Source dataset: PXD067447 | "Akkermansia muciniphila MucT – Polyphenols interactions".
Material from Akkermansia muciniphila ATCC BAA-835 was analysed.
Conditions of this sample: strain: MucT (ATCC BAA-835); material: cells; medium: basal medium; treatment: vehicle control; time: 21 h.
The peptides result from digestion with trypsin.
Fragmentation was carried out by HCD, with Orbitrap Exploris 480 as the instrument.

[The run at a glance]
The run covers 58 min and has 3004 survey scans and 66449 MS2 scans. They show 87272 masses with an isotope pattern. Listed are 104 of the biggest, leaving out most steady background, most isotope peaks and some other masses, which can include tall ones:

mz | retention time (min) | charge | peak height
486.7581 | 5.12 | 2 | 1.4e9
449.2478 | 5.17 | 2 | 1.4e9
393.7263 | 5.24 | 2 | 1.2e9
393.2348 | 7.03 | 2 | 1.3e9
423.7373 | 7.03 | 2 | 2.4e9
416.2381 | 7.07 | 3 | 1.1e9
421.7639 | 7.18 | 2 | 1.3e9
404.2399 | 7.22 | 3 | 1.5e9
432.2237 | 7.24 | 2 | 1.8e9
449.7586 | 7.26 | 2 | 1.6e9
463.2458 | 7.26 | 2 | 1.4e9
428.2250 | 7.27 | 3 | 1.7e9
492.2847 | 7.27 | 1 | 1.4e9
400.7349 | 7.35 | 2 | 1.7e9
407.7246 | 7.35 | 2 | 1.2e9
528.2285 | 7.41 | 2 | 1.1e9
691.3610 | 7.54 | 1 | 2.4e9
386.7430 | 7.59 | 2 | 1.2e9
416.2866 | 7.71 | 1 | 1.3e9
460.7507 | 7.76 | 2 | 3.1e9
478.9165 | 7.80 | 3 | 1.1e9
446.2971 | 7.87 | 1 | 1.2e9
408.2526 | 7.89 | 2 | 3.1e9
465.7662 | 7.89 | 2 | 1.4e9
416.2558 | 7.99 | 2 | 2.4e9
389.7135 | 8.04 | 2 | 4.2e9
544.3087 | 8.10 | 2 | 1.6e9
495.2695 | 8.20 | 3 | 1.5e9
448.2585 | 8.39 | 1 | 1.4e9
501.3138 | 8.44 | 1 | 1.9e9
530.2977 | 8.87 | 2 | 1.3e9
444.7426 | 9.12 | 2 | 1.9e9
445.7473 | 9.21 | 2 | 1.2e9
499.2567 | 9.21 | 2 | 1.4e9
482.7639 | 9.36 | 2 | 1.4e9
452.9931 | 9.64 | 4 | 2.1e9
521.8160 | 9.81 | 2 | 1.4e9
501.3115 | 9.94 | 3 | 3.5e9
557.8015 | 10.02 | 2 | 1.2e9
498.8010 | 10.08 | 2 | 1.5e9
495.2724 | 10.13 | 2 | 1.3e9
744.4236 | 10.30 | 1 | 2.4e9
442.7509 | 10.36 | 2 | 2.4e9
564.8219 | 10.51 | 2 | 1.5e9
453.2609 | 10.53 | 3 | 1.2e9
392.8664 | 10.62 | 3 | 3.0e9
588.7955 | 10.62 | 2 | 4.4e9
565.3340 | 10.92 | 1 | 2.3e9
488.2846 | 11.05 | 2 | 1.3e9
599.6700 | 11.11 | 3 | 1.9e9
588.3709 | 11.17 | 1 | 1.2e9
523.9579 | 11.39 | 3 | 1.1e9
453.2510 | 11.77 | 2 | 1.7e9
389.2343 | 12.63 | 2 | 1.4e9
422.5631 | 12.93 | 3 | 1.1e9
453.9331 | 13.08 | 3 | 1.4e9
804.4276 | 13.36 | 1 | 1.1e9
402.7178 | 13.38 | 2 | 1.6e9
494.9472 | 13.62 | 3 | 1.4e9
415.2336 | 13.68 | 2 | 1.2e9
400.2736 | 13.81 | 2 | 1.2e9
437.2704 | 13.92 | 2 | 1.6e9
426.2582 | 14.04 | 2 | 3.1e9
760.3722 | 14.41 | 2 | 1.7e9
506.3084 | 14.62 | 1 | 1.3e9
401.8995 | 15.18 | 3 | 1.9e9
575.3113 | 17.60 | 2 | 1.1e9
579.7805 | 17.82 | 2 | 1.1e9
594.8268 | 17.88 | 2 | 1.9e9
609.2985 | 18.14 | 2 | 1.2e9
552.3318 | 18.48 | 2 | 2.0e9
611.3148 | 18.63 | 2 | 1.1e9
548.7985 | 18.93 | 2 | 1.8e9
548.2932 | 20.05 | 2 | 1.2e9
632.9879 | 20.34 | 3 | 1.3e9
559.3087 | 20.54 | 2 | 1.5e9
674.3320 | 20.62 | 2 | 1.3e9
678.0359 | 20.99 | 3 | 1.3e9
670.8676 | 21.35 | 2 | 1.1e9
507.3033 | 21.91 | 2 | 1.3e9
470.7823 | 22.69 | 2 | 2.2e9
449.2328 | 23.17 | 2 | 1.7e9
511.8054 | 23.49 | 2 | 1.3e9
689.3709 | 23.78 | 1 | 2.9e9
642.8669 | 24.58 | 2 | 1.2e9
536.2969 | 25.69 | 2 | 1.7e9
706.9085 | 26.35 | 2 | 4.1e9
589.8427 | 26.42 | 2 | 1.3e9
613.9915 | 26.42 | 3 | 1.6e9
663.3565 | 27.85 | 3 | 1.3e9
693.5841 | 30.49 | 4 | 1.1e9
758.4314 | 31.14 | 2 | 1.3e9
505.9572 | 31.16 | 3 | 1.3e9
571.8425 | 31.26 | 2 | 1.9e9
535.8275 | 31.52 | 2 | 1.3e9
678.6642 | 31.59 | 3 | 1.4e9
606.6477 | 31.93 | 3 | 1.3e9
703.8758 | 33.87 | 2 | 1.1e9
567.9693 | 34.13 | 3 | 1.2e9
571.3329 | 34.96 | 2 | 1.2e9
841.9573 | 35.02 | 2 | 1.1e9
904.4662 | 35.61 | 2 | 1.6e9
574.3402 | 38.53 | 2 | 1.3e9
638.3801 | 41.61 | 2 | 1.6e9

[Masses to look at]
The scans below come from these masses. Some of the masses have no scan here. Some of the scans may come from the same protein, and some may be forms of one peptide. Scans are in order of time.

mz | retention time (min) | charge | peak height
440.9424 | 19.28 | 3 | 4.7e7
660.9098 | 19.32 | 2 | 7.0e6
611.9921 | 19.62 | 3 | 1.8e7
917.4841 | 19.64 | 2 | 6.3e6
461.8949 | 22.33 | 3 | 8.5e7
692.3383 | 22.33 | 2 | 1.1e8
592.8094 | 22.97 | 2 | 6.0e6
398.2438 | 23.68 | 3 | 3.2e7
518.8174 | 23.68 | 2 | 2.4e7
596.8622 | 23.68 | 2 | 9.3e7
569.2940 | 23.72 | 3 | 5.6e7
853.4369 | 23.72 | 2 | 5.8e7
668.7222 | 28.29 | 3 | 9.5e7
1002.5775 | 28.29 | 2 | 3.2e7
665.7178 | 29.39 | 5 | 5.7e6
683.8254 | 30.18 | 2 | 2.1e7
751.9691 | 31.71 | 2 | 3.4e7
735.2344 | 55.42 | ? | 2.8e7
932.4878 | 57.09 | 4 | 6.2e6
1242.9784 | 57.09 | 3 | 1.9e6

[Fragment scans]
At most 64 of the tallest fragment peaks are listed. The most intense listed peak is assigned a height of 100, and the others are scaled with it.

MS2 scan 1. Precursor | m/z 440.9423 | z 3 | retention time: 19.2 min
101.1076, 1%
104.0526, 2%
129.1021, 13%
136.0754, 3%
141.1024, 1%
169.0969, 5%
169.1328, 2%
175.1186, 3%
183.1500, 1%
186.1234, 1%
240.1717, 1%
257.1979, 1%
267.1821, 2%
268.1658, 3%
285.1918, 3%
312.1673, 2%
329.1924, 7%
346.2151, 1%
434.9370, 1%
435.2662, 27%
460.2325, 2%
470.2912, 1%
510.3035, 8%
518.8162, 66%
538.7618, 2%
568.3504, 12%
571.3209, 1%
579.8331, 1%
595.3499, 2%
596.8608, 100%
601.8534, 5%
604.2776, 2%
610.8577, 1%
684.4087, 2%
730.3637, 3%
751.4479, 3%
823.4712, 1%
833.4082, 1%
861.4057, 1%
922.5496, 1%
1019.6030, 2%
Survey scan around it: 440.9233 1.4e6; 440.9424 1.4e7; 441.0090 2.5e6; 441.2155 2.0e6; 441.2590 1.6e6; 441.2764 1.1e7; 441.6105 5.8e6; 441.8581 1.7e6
Putative peptide: KGVPVRLEIGPR
Probability correct: 99%
From: Proline--tRNA ligase (proS, B2UL92)
Ion assignments:
175.1186: y1
329.1924: y3
571.3209: y5
684.4087: y6
470.2912: y8++
518.8162: y9++
346.2151: y9+++
568.3504: y10++
596.8608: y11++
186.1234: b2
285.1918: b3
312.1673: y3-NH3
823.4712: y7-NH3
922.5496: y8-NH3
1019.6030: y9-NH3
510.3035: y9-NH3++
169.0969: b2-NH3
267.1821: b3-H2O
268.1658: b3-NH3
101.1076: a1
257.1979: a3
434.9370: precursor-H2O+++
435.2662: precursor-NH3+++

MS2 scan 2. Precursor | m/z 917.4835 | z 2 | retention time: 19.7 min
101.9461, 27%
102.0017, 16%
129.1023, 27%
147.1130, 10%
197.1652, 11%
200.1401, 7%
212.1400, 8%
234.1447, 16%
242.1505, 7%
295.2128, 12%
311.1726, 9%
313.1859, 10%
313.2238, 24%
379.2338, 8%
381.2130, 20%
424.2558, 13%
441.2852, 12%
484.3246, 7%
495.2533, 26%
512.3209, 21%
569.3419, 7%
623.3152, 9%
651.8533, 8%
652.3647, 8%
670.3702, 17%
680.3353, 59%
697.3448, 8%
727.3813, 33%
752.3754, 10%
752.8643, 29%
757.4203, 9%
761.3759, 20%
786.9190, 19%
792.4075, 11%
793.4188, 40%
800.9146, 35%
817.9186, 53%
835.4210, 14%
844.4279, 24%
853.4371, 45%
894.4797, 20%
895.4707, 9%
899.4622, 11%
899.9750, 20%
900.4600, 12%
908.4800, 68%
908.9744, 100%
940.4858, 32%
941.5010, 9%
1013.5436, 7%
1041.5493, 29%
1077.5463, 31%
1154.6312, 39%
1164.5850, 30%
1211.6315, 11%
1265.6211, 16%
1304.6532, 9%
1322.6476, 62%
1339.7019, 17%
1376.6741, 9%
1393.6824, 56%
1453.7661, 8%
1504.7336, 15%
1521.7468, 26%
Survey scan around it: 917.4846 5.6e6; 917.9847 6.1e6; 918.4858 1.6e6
Putative peptide: KAIQAGTSHFLGQNFSK
Probability correct: 99%
From: Proline--tRNA ligase (proS, B2UL92)
Ion assignments:
147.1130: y1
234.1447: y2
381.2130: y3
495.2533: y4
623.3152: y5
680.3353: y6
793.4188: y7
940.4858: y8
1077.5463: y9
1164.5850: y10
1265.6211: y11
1322.6476: y12
1393.6824: y13
697.3448: y13++
1521.7468: y14
761.3759: y14++
817.9186: y15++
853.4371: y16++
200.1401: b2
313.2238: b3
441.2852: b4
512.3209: b5
569.3419: b6
757.4203: b8
894.4797: b9
1041.5493: b10
1154.6312: b11
1339.7019: b13
1453.7661: b14
727.3813: b14++
800.9146: b15++
844.4279: b16++
129.1023: y1-H2O
752.3754: y14-H2O++
752.8643: y14-NH3++
295.2128: b3-H2O
424.2558: b4-NH3
792.4075: b15-NH3++
835.4210: b16-H2O++
484.3246: a5
908.4800: precursor-H2O++
908.9744: precursor-NH3++
242.1505: int. IQ
313.1859: int. AIQ

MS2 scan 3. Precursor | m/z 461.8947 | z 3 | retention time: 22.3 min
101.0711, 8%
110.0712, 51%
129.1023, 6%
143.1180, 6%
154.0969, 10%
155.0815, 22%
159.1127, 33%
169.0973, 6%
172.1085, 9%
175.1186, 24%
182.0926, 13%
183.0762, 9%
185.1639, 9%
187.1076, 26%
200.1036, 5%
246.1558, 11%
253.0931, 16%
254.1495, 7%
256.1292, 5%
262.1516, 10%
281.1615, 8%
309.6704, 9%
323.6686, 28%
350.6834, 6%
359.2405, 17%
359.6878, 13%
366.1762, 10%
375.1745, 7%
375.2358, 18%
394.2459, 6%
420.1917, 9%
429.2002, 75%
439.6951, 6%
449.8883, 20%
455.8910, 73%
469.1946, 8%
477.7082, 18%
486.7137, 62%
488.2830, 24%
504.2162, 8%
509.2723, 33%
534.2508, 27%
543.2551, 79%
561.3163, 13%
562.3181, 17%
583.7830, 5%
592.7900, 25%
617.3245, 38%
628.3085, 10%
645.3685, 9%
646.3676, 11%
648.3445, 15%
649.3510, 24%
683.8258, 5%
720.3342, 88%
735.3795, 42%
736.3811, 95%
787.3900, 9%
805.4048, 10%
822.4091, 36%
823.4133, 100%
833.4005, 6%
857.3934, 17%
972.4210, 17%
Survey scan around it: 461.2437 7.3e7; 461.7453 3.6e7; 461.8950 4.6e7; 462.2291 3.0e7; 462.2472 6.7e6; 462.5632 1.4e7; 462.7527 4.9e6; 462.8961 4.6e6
Putative peptide: QAVLDHCEELAR
Probability correct: 99%
From: Proline--tRNA ligase (proS, B2UL92)
Ion assignments:
175.1186: y1
246.1558: y2
359.2405: y3
488.2830: y4
617.3245: y5
720.3342: y6
857.3934: y7
429.2002: y7++
972.4210: y8
486.7137: y8++
543.2551: y9++
592.7900: y10++
628.3085: y11++
200.1036: b2
420.1917: y7-H2O++
477.7082: y8-H2O++
534.2508: y9-H2O++
583.7830: y10-H2O++
182.0926: b2-H2O
183.0762: b2-NH3
281.1615: b3-H2O
394.2459: b4-H2O
509.2723: b5-H2O
323.6686: b6-H2O++
375.1745: b7-H2O++
439.6951: b8-H2O++
504.2162: b9-H2O++
101.0711: a1
172.1085: a2
455.8910: precursor-H2O+++
253.0931: int. DH
366.1762: int. LDH
110.0712: immonium H

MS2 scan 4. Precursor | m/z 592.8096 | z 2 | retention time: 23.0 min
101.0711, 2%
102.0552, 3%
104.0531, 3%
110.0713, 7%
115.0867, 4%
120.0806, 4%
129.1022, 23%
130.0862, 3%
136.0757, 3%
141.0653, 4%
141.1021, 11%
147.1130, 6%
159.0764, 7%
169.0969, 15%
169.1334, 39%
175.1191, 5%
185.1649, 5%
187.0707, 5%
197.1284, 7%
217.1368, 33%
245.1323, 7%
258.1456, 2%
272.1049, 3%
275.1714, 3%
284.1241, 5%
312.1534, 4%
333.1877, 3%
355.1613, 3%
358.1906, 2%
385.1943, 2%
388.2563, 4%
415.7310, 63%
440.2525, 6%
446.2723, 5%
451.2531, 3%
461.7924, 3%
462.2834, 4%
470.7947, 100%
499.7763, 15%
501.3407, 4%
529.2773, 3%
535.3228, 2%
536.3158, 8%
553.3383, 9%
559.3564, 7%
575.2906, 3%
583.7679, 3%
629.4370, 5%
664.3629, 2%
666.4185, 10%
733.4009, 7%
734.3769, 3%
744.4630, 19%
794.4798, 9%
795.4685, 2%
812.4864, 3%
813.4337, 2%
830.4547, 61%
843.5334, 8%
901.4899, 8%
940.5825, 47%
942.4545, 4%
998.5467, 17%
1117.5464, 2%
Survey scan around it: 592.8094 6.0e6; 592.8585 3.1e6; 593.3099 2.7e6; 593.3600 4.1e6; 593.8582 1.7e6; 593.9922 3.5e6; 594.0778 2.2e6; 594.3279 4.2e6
Putative peptide: GEPAPC(pam)ILTGR
Probability correct: 90%
From: Proline--tRNA ligase (proS, B2UL92)
Ion assignments:
175.1191: y1
333.1877: y3
446.2723: y4
559.3564: y5
733.4009: y6
830.4547: y7
415.7310: y7++
901.4899: y8
451.2531: y8++
998.5467: y9
499.7763: y9++
187.0707: b2
284.1241: b3
355.1613: b4
813.4337: y7-NH3
159.0764: a2
102.0552: immonium E

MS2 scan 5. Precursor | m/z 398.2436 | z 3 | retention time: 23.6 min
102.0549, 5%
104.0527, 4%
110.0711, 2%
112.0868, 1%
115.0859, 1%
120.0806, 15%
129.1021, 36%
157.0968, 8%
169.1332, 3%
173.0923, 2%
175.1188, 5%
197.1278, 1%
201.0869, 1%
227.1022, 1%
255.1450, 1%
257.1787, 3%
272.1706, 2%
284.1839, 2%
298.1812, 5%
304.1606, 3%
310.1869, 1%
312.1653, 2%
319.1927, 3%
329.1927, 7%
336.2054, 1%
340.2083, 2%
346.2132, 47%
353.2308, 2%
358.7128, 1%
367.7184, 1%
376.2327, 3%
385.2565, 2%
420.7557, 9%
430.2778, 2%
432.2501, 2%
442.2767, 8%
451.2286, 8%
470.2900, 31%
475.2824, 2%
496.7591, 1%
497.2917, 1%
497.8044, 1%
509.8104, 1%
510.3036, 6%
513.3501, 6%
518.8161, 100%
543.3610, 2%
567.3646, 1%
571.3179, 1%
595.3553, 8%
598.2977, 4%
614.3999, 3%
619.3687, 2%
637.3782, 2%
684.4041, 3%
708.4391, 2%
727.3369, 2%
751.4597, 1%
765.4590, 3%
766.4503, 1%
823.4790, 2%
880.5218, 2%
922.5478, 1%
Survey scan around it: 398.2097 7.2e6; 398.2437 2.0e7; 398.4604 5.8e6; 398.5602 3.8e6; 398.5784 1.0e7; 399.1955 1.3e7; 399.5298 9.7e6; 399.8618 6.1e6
Against scan 1, this peptide measures about 128.10 Da lighter. Shared peaks include that scan's y1, y3, y5, y6, y8++, y9++ and y9+++. Shifted by that mass: scan 1's b3 to 157.0968 (b2 here).
Putative peptide: GVPVRLEIGPR
Probability correct: 99%
From: Proline--tRNA ligase (proS, B2UL92)
Ion assignments:
175.1188: y1
272.1706: y2
329.1927: y3
442.2767: y4
571.3179: y5
684.4041: y6
420.7557: y7++
470.2900: y8++
518.8161: y9++
346.2132: y9+++
157.0968: b2
509.8104: b10++
255.1450: y2-NH3
312.1653: y3-NH3
823.4790: y7-NH3
922.5478: y8-NH3
510.3036: y9-NH3++
129.1021: a2
169.1332: int. VP-CO
197.1278: int. VP
353.2308: int. PVR
595.3553: int. PVRLE
708.4391: int. PVRLEI
102.0549: immonium E
112.0868: immonium R-NH3
Likely interfering peptide: KRPAPSPEEFFER, charge 4, m/z 398.21; its peaks: y2 304.1606, y3 451.2286, y4 598.2977, b6 637.3782, y5 727.3369

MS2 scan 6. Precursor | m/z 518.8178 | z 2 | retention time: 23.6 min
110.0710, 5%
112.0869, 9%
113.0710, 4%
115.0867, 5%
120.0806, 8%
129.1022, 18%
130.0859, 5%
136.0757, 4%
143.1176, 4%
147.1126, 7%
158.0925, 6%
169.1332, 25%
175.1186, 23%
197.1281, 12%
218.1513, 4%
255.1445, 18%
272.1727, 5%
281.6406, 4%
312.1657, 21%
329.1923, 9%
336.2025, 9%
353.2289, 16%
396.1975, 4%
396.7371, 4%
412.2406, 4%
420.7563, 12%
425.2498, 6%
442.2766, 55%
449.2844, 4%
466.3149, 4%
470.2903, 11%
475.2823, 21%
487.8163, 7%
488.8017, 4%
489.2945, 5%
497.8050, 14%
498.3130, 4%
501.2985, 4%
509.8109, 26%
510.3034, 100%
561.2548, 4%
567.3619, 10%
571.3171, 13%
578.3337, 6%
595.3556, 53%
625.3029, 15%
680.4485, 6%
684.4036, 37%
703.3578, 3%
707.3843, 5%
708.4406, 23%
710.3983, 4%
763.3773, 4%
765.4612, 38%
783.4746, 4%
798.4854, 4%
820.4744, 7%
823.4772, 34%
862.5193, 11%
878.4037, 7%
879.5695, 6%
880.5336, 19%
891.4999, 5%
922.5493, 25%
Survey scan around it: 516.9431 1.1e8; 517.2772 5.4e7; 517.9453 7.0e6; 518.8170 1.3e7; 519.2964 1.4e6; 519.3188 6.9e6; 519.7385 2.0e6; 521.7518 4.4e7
Compared with scan 5, the neutral mass is about 156.09 Da lighter. The two peak together, so the shorter may have broken off the longer in the ion source. The peaks in common include that scan's y1, y2, y3, y4, y5, y6, y7++ and y8++.
Putative peptide: PVRLEIGPR
Probability correct: 99%
From: Proline--tRNA ligase (proS, B2UL92)
Ion assignments:
175.1186: y1
272.1727: y2
329.1923: y3
442.2766: y4
571.3171: y5
684.4036: y6
420.7563: y7++
470.2903: y8++
197.1281: b2
353.2289: b3
466.3149: b4
595.3556: b5
708.4406: b6
765.4612: b7
862.5193: b8
158.0925: y1-NH3
255.1445: y2-NH3
312.1657: y3-NH3
425.2498: y4-NH3
823.4772: y7-NH3
412.2406: y7-NH3++
922.5493: y8-NH3
336.2025: b3-NH3
449.2844: b4-NH3
578.3337: b5-NH3
169.1332: a2
567.3619: a5
680.4485: a6
509.8109: precursor-H2O++
510.3034: precursor-NH3++
112.0869: immonium R-NH3

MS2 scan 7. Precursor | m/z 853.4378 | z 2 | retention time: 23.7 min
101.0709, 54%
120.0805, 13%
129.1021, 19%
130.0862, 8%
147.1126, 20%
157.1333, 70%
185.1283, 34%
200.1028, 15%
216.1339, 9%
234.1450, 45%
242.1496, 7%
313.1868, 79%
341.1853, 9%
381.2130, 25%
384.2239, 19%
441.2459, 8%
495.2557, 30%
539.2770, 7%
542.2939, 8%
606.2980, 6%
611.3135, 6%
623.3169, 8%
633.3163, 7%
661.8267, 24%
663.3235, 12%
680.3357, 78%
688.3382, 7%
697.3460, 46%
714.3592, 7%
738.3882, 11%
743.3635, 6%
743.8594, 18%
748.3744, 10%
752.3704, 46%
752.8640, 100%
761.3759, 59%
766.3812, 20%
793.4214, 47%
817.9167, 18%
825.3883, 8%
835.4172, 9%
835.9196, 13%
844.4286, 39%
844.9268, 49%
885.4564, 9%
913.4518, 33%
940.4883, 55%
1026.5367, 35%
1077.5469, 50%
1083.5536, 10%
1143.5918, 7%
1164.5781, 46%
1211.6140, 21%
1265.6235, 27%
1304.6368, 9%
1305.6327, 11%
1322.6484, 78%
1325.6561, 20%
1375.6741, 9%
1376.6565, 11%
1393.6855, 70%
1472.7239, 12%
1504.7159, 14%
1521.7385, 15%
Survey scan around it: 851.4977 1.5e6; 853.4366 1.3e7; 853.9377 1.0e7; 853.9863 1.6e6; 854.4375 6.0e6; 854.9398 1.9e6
Compared with scan 2, this peptide measures about 128.09 Da lighter. Recurring here: that scan's y10, y11, y12, y13, y13++, y14, y14++ and y15++. Moved by the same mass: that scan's b3 to 185.1283 (b2 here), b4 to 313.1868 (b3 here), b5 to 384.2239 (b4 here), b6 to 441.2459 (b5 here), b9 to 766.3812 (b8 here).
Putative peptide: AIQAGTSHFLGQNFSK
Probability correct: 99%
From: Proline--tRNA ligase (proS, B2UL92)
Ion assignments:
147.1126: y1
234.1450: y2
381.2130: y3
495.2557: y4
623.3169: y5
680.3357: y6
793.4214: y7
940.4883: y8
1077.5469: y9
539.2770: y9++
1164.5781: y10
1265.6235: y11
633.3163: y11++
1322.6484: y12
661.8267: y12++
1393.6855: y13
697.3460: y13++
1521.7385: y14
761.3759: y14++
817.9167: y15++
185.1283: b2
313.1868: b3
384.2239: b4
441.2459: b5
542.2939: b6
766.3812: b8
913.4518: b9
1026.5367: b10
1083.5536: b11
1211.6140: b12
1325.6561: b13
1472.7239: b14
129.1021: y1-H2O
130.0862: y1-NH3
216.1339: y2-H2O
1304.6368: y12-H2O
1305.6327: y12-NH3
1375.6741: y13-H2O
1376.6565: y13-NH3
688.3382: y13-H2O++
1504.7159: y14-NH3
752.3704: y14-H2O++
752.8640: y14-NH3++
611.3135: b7-H2O
748.3744: b8-H2O
157.1333: a2
738.3882: a8
885.4564: a9
844.4286: precursor-H2O++
844.9268: precursor-NH3++
200.1028: int. QA
242.1496: int. IQ
101.0709: immonium Q
120.0805: immonium F

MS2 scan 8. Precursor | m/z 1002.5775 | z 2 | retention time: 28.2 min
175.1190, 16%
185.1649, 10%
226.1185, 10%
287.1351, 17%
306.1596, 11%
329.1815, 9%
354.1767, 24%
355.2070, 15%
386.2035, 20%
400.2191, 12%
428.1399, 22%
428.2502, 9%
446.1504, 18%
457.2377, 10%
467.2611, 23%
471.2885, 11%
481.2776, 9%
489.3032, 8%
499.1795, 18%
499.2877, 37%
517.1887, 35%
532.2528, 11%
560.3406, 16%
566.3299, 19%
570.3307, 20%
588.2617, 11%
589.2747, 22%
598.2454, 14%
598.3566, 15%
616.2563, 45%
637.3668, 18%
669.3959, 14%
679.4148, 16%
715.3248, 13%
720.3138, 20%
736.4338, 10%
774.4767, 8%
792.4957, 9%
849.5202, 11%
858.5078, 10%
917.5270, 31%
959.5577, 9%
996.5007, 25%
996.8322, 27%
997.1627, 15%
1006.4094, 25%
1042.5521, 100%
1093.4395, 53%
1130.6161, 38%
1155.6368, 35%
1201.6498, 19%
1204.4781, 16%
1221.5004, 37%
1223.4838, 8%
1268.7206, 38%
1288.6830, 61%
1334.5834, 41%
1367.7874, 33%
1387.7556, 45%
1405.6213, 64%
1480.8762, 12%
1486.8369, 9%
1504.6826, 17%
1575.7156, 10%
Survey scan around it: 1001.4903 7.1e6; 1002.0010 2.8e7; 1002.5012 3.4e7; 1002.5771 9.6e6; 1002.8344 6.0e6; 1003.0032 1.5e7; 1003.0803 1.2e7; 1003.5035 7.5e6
Putative peptide: VAPQQIVIIPVTPKEESR
Probability correct: 90%
From: Proline--tRNA ligase (proS, B2UL92)
Ion assignments:
175.1190: y1
1042.5521: y9
1155.6368: y10
1268.7206: y11
1367.7874: y12
1480.8762: y13
917.5270: y16++
637.3668: b6
736.4338: b7
849.5202: b8
354.1767: int. PQQ
467.2611: int. PQQI
566.3299: int. PQQIV
679.4148: int. PQQIVI
Likely interfering peptide: LVSGAAVALQSGNDMGPEMR, charge 2, m/z 1001.99; its peaks: y2 306.1596, b5 428.2502, b6 499.2877, y4 532.2528, y5 589.2747, b7 598.3566, b8 669.3959, y6 720.3138, y9 1006.4094, y10 1093.4395, y11 1221.5004, y12 1334.5834, y13 1405.6213, y14 1504.6826, y15 1575.7156

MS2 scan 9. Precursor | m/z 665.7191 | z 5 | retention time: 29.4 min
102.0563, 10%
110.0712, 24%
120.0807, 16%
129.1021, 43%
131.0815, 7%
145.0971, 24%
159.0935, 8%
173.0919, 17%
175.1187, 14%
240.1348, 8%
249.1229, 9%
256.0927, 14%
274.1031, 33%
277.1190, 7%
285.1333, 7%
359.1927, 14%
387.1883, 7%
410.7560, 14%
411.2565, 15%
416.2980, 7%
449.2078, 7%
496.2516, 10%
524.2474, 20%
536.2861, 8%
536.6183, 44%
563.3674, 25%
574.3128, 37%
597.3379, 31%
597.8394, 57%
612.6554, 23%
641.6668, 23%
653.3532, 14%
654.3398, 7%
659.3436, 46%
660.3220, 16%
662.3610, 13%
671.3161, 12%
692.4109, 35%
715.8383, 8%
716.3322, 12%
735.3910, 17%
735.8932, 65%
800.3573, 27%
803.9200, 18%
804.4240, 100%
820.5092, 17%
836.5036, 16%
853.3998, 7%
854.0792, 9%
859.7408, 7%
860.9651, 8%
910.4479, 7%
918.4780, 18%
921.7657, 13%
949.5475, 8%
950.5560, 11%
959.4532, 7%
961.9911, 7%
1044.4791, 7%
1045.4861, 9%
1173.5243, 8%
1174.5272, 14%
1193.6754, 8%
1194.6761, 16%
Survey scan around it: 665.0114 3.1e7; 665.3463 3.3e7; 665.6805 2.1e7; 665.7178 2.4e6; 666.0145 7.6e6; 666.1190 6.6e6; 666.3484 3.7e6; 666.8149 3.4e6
Putative peptide: TAEFLWQEGHTAHETREEAIEETLTMHK
Probability correct: 60%
From: Proline--tRNA ligase (proS, B2UL92), if the peptide is right
Ion assignments:
715.8383: y12++
859.7408: y22+++
921.7657: y23+++
959.4532: y24+++
173.0919: b2
449.2078: b4
129.1021: y1-H2O
1044.4791: b9-H2O
145.0971: a2
102.0563: immonium E
110.0712: immonium H
120.0807: immonium F
159.0935: immonium W
Likely interfering peptide: ASDIHFEPFEKEFKIR, charge 3, m/z 665.01; its peaks: y1 175.1187, b3 274.1031, b4 387.1883, y3 416.2980, b5 524.2474, y4 563.3674, b6 671.3161, y5 692.4109, b7 800.3573, y6 820.5092, y7 949.5475, b10 1173.5243, y9 1193.6754

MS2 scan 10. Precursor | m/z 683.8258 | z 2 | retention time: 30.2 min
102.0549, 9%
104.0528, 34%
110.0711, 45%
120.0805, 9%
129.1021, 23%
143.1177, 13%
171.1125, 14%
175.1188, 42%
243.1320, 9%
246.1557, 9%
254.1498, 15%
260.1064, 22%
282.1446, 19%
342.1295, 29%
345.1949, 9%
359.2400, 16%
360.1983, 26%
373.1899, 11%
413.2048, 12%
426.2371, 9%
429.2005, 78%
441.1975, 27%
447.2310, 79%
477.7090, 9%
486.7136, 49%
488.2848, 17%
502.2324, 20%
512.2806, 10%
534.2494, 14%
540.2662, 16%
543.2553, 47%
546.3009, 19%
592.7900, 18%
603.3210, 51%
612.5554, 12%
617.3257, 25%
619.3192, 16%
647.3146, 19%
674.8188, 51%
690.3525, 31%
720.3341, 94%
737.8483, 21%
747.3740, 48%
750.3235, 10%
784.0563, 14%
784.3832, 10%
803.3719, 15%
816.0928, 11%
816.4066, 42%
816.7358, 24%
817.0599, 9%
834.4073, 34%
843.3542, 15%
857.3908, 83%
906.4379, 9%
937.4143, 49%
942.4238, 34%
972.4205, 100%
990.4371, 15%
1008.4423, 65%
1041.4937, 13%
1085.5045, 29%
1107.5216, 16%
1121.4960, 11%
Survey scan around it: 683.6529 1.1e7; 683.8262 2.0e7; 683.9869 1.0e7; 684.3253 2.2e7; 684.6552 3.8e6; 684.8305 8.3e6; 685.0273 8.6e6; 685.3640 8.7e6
Against scan 3, this peptide measures about 17.03 Da lighter. Recurring here: scan 3's y5, y6, y7, y7++, y8, y8++, y9++ and y10++.
Putative peptide: (pyro)-QAVLDHCEELAR
Probability correct: 99%
From: Proline--tRNA ligase (proS, B2UL92)
Ion assignments:
175.1188: y1
246.1557: y2
359.2400: y3
488.2848: y4
617.3257: y5
720.3341: y6
857.3908: y7
429.2005: y7++
972.4205: y8
486.7136: y8++
1085.5045: y9
543.2553: y9++
592.7900: y10++
282.1446: b3
647.3146: b6
750.3235: b7
1121.4960: b10
477.7090: y8-H2O++
534.2494: y9-H2O++
254.1498: a3
619.3192: a6
674.8188: precursor-H2O++
143.1177: int. AV-CO
171.1125: int. AV
243.1320: int. EL
102.0549: immonium E
110.0711: immonium H
Likely interfering peptide: AGMLEPEDVVACSGSGVSGAGR, charge 3, m/z 683.65; its peaks: b3 260.1064, y4 360.1983, b4 373.1899, y5 447.2310, b5 502.2324, y6 546.3009, y7 603.3210, y8 690.3525, y9 747.3740, y10 834.4073, b8 843.3542, y11 937.4143, b9 942.4238, b10 1041.4937, y13 1107.5216

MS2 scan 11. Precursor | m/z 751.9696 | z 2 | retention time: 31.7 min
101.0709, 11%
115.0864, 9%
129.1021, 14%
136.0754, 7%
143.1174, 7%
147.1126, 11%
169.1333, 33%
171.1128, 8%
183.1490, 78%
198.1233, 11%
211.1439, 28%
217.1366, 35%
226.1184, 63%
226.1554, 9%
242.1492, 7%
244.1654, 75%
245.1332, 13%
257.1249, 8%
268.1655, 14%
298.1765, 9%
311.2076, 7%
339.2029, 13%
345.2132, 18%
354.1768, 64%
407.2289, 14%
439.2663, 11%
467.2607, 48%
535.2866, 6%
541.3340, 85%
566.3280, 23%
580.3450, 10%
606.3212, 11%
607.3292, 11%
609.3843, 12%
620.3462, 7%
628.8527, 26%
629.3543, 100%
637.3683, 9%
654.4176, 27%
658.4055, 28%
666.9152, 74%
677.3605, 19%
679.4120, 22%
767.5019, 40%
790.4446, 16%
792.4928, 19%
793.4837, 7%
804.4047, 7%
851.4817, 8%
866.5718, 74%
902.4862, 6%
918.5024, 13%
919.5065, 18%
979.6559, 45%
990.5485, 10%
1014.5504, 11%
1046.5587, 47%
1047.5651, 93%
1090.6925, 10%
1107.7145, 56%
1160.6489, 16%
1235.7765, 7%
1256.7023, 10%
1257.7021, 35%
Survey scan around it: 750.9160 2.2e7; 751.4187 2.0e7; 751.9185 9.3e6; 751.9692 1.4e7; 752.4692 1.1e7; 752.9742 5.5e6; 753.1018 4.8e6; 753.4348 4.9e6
Against scan 8, this peptide measures about 501.22 Da lighter. Shared peaks include scan 8's b6. Moved by the same mass: that scan's y9 to 541.3340 (y5 here), y10 to 654.4176 (y6 here), y11 to 767.5019 (y7 here), y12 to 866.5718 (y8 here), y13 to 979.6559 (y9 here).
Putative peptide: VAPQQIVIIPVTPK
Probability correct: 99%
From: Proline--tRNA ligase (proS, B2UL92)
Ion assignments:
147.1126: y1
244.1654: y2
345.2132: y3
541.3340: y5
654.4176: y6
767.5019: y7
866.5718: y8
979.6559: y9
1107.7145: y10
1235.7765: y11
666.9152: y12++
171.1128: b2
268.1655: b3
637.3683: b6
129.1021: y1-H2O
226.1554: y2-H2O
1090.6925: y10-NH3
609.3843: y11-H2O++
658.4055: y12-NH3++
620.3462: b6-NH3
143.1174: a2
298.1765: int. PVT
354.1768: int. PQQ
467.2607: int. PQQI
566.3280: int. PQQIV
679.4120: int. PQQIVI
101.0709: immonium Q

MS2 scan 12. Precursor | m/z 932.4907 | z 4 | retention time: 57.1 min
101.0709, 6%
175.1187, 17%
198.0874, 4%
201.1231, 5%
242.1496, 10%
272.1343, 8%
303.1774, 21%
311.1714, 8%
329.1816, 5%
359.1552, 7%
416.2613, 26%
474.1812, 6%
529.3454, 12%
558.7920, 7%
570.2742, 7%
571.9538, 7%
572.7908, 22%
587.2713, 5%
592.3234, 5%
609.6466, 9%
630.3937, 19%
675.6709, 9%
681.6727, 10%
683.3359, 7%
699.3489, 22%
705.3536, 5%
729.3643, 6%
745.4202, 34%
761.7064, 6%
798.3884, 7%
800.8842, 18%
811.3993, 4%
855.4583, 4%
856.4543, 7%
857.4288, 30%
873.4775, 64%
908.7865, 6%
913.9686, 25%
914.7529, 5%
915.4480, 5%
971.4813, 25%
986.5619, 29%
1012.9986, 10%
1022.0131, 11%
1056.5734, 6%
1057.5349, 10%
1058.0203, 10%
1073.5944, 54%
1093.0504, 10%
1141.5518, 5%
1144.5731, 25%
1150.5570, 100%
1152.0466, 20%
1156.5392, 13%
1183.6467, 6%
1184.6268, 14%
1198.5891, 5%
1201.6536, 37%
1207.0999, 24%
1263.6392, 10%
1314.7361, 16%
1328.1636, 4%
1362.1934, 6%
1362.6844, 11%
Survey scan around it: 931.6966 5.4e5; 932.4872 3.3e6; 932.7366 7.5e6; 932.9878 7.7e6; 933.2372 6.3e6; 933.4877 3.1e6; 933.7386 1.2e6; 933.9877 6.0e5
Putative peptide: DRPANEKSFVPETELIDTAADILQSIQDTLLQR
Probability correct: 99%
From: Proline--tRNA ligase (proS, B2UL92)
Ion assignments:
175.1187: y1
303.1774: y2
416.2613: y3
529.3454: y4
630.3937: y5
745.4202: y6
873.4775: y7
986.5619: y8
1073.5944: y9
1201.6536: y10
1314.7361: y11
272.1343: b2
811.3993: b7
1144.5731: b10
572.7908: b10++
800.8842: b14++
857.4288: b15++
571.9538: b15+++
913.9686: b16++
609.6466: b16+++
971.4813: b17++
1022.0131: b18++
681.6727: b18+++
705.3536: b19+++
1093.0504: b20++
1150.5570: b21++
1207.0999: b22++
1263.6392: b23++
856.4543: y7-NH3
1056.5734: y9-NH3
1183.6467: y10-H2O
1184.6268: y10-NH3
592.3234: y10-H2O++
1012.9986: b18-H2O++
1141.5518: b21-H2O++
1198.5891: b22-NH3++
201.1231: int. SI
242.1496: int. LQ
311.1714: int. LQS-H2O
329.1816: int. LQS
359.1552: int. DTAA
570.2742: int. PETEL
101.0709: immonium Q

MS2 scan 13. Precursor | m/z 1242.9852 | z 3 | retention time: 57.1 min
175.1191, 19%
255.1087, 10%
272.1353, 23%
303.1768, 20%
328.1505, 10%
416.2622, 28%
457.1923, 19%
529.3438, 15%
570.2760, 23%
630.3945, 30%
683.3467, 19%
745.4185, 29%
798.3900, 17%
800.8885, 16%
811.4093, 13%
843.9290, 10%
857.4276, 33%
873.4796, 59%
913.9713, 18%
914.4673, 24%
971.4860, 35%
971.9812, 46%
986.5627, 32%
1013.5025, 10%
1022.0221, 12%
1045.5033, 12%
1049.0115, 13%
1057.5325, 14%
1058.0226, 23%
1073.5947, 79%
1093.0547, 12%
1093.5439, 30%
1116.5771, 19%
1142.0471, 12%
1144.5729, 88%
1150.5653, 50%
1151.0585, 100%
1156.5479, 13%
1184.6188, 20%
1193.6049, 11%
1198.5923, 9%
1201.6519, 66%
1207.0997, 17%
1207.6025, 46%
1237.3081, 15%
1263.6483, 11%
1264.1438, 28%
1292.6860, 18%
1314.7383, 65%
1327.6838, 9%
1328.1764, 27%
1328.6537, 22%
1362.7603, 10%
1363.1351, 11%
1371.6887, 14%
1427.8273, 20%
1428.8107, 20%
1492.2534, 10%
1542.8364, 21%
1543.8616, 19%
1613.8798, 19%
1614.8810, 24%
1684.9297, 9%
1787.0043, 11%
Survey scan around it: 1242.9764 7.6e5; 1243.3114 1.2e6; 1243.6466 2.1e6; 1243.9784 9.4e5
The same neutral mass as scan 12, in a different charge state and at about the same time. Shared peaks include scan 12's y4, y5, y6, y7, y8, y9, y10 and y11.
Putative peptide: DRPANEKSFVPETELIDTAADILQSIQDTLLQR
Probability correct: 99%
From: Proline--tRNA ligase (proS, B2UL92)
Ion assignments:
175.1191: y1
303.1768: y2
416.2622: y3
529.3438: y4
630.3945: y5
745.4185: y6
873.4796: y7
986.5627: y8
1073.5947: y9
1201.6519: y10
1314.7383: y11
1427.8273: y12
1542.8364: y13
1613.8798: y14
1684.9297: y15
272.1353: b2
811.4093: b7
1045.5033: b9
1144.5729: b10
800.8885: b14++
857.4276: b15++
913.9713: b16++
971.4860: b17++
1022.0221: b18++
1057.5325: b19++
1093.0547: b20++
1150.5653: b21++
1207.0997: b22++
1263.6483: b23++
1327.6838: b24++
1184.6188: y10-NH3
255.1087: b2-NH3
1013.5025: b18-NH3++
1049.0115: b19-NH3++
1142.0471: b21-NH3++
1198.5923: b22-NH3++
1116.5771: a10
1237.3081: precursor-NH3+++
328.1505: int. PET
457.1923: int. PETE
570.2760: int. PETEL
914.4673: b16++ M+1
971.9812: b17++ M+1
1151.0585: b21++ M+1
1207.6025: b22++ M+1
1264.1438: b23++ M+1
1328.1764: b24++ M+1
1614.8810: y14 M+1

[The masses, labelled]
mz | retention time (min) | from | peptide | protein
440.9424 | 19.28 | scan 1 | KGVPVRLEIGPR | proS
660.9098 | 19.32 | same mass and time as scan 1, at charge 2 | KGVPVRLEIGPR | proS
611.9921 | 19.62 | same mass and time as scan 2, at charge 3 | KAIQAGTSHFLGQNFSK | proS
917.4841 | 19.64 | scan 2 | KAIQAGTSHFLGQNFSK | proS
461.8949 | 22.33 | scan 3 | QAVLDHCEELAR | proS
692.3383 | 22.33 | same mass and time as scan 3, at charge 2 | QAVLDHCEELAR | proS
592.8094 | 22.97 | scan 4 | GEPAPC(pam)ILTGR | proS
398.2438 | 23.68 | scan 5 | GVPVRLEIGPR | proS
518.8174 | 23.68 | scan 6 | PVRLEIGPR | proS
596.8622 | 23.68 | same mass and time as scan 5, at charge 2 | GVPVRLEIGPR | proS
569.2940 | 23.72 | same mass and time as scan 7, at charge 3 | AIQAGTSHFLGQNFSK | proS
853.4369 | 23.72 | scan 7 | AIQAGTSHFLGQNFSK | proS
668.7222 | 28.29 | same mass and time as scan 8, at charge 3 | VAPQQIVIIPVTPKEESR | proS
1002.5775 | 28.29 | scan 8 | VAPQQIVIIPVTPKEESR | proS
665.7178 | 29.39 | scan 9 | TAEFLWQEGHTAHETREEAIEETLTMHK (uncertain) | proS, if the peptide is right
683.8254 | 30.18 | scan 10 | (pyro)-QAVLDHCEELAR | proS
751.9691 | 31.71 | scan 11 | VAPQQIVIIPVTPK | proS
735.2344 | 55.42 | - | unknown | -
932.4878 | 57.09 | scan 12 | DRPANEKSFVPETELIDTAADILQSIQDTLLQR | proS
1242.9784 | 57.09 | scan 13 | DRPANEKSFVPETELIDTAADILQSIQDTLLQR | proS

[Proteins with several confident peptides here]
- Scans 1, 2, 3, 4, 5, 6, 7, 8, 10, 11, 12 and 13: 10 peptides of Proline--tRNA ligase (proS, B2UL92). These scans cover residues 239-255, 302-331, 364-375, 388-420 and 484-494 of its 506 residues. Scan 9 may belong here too.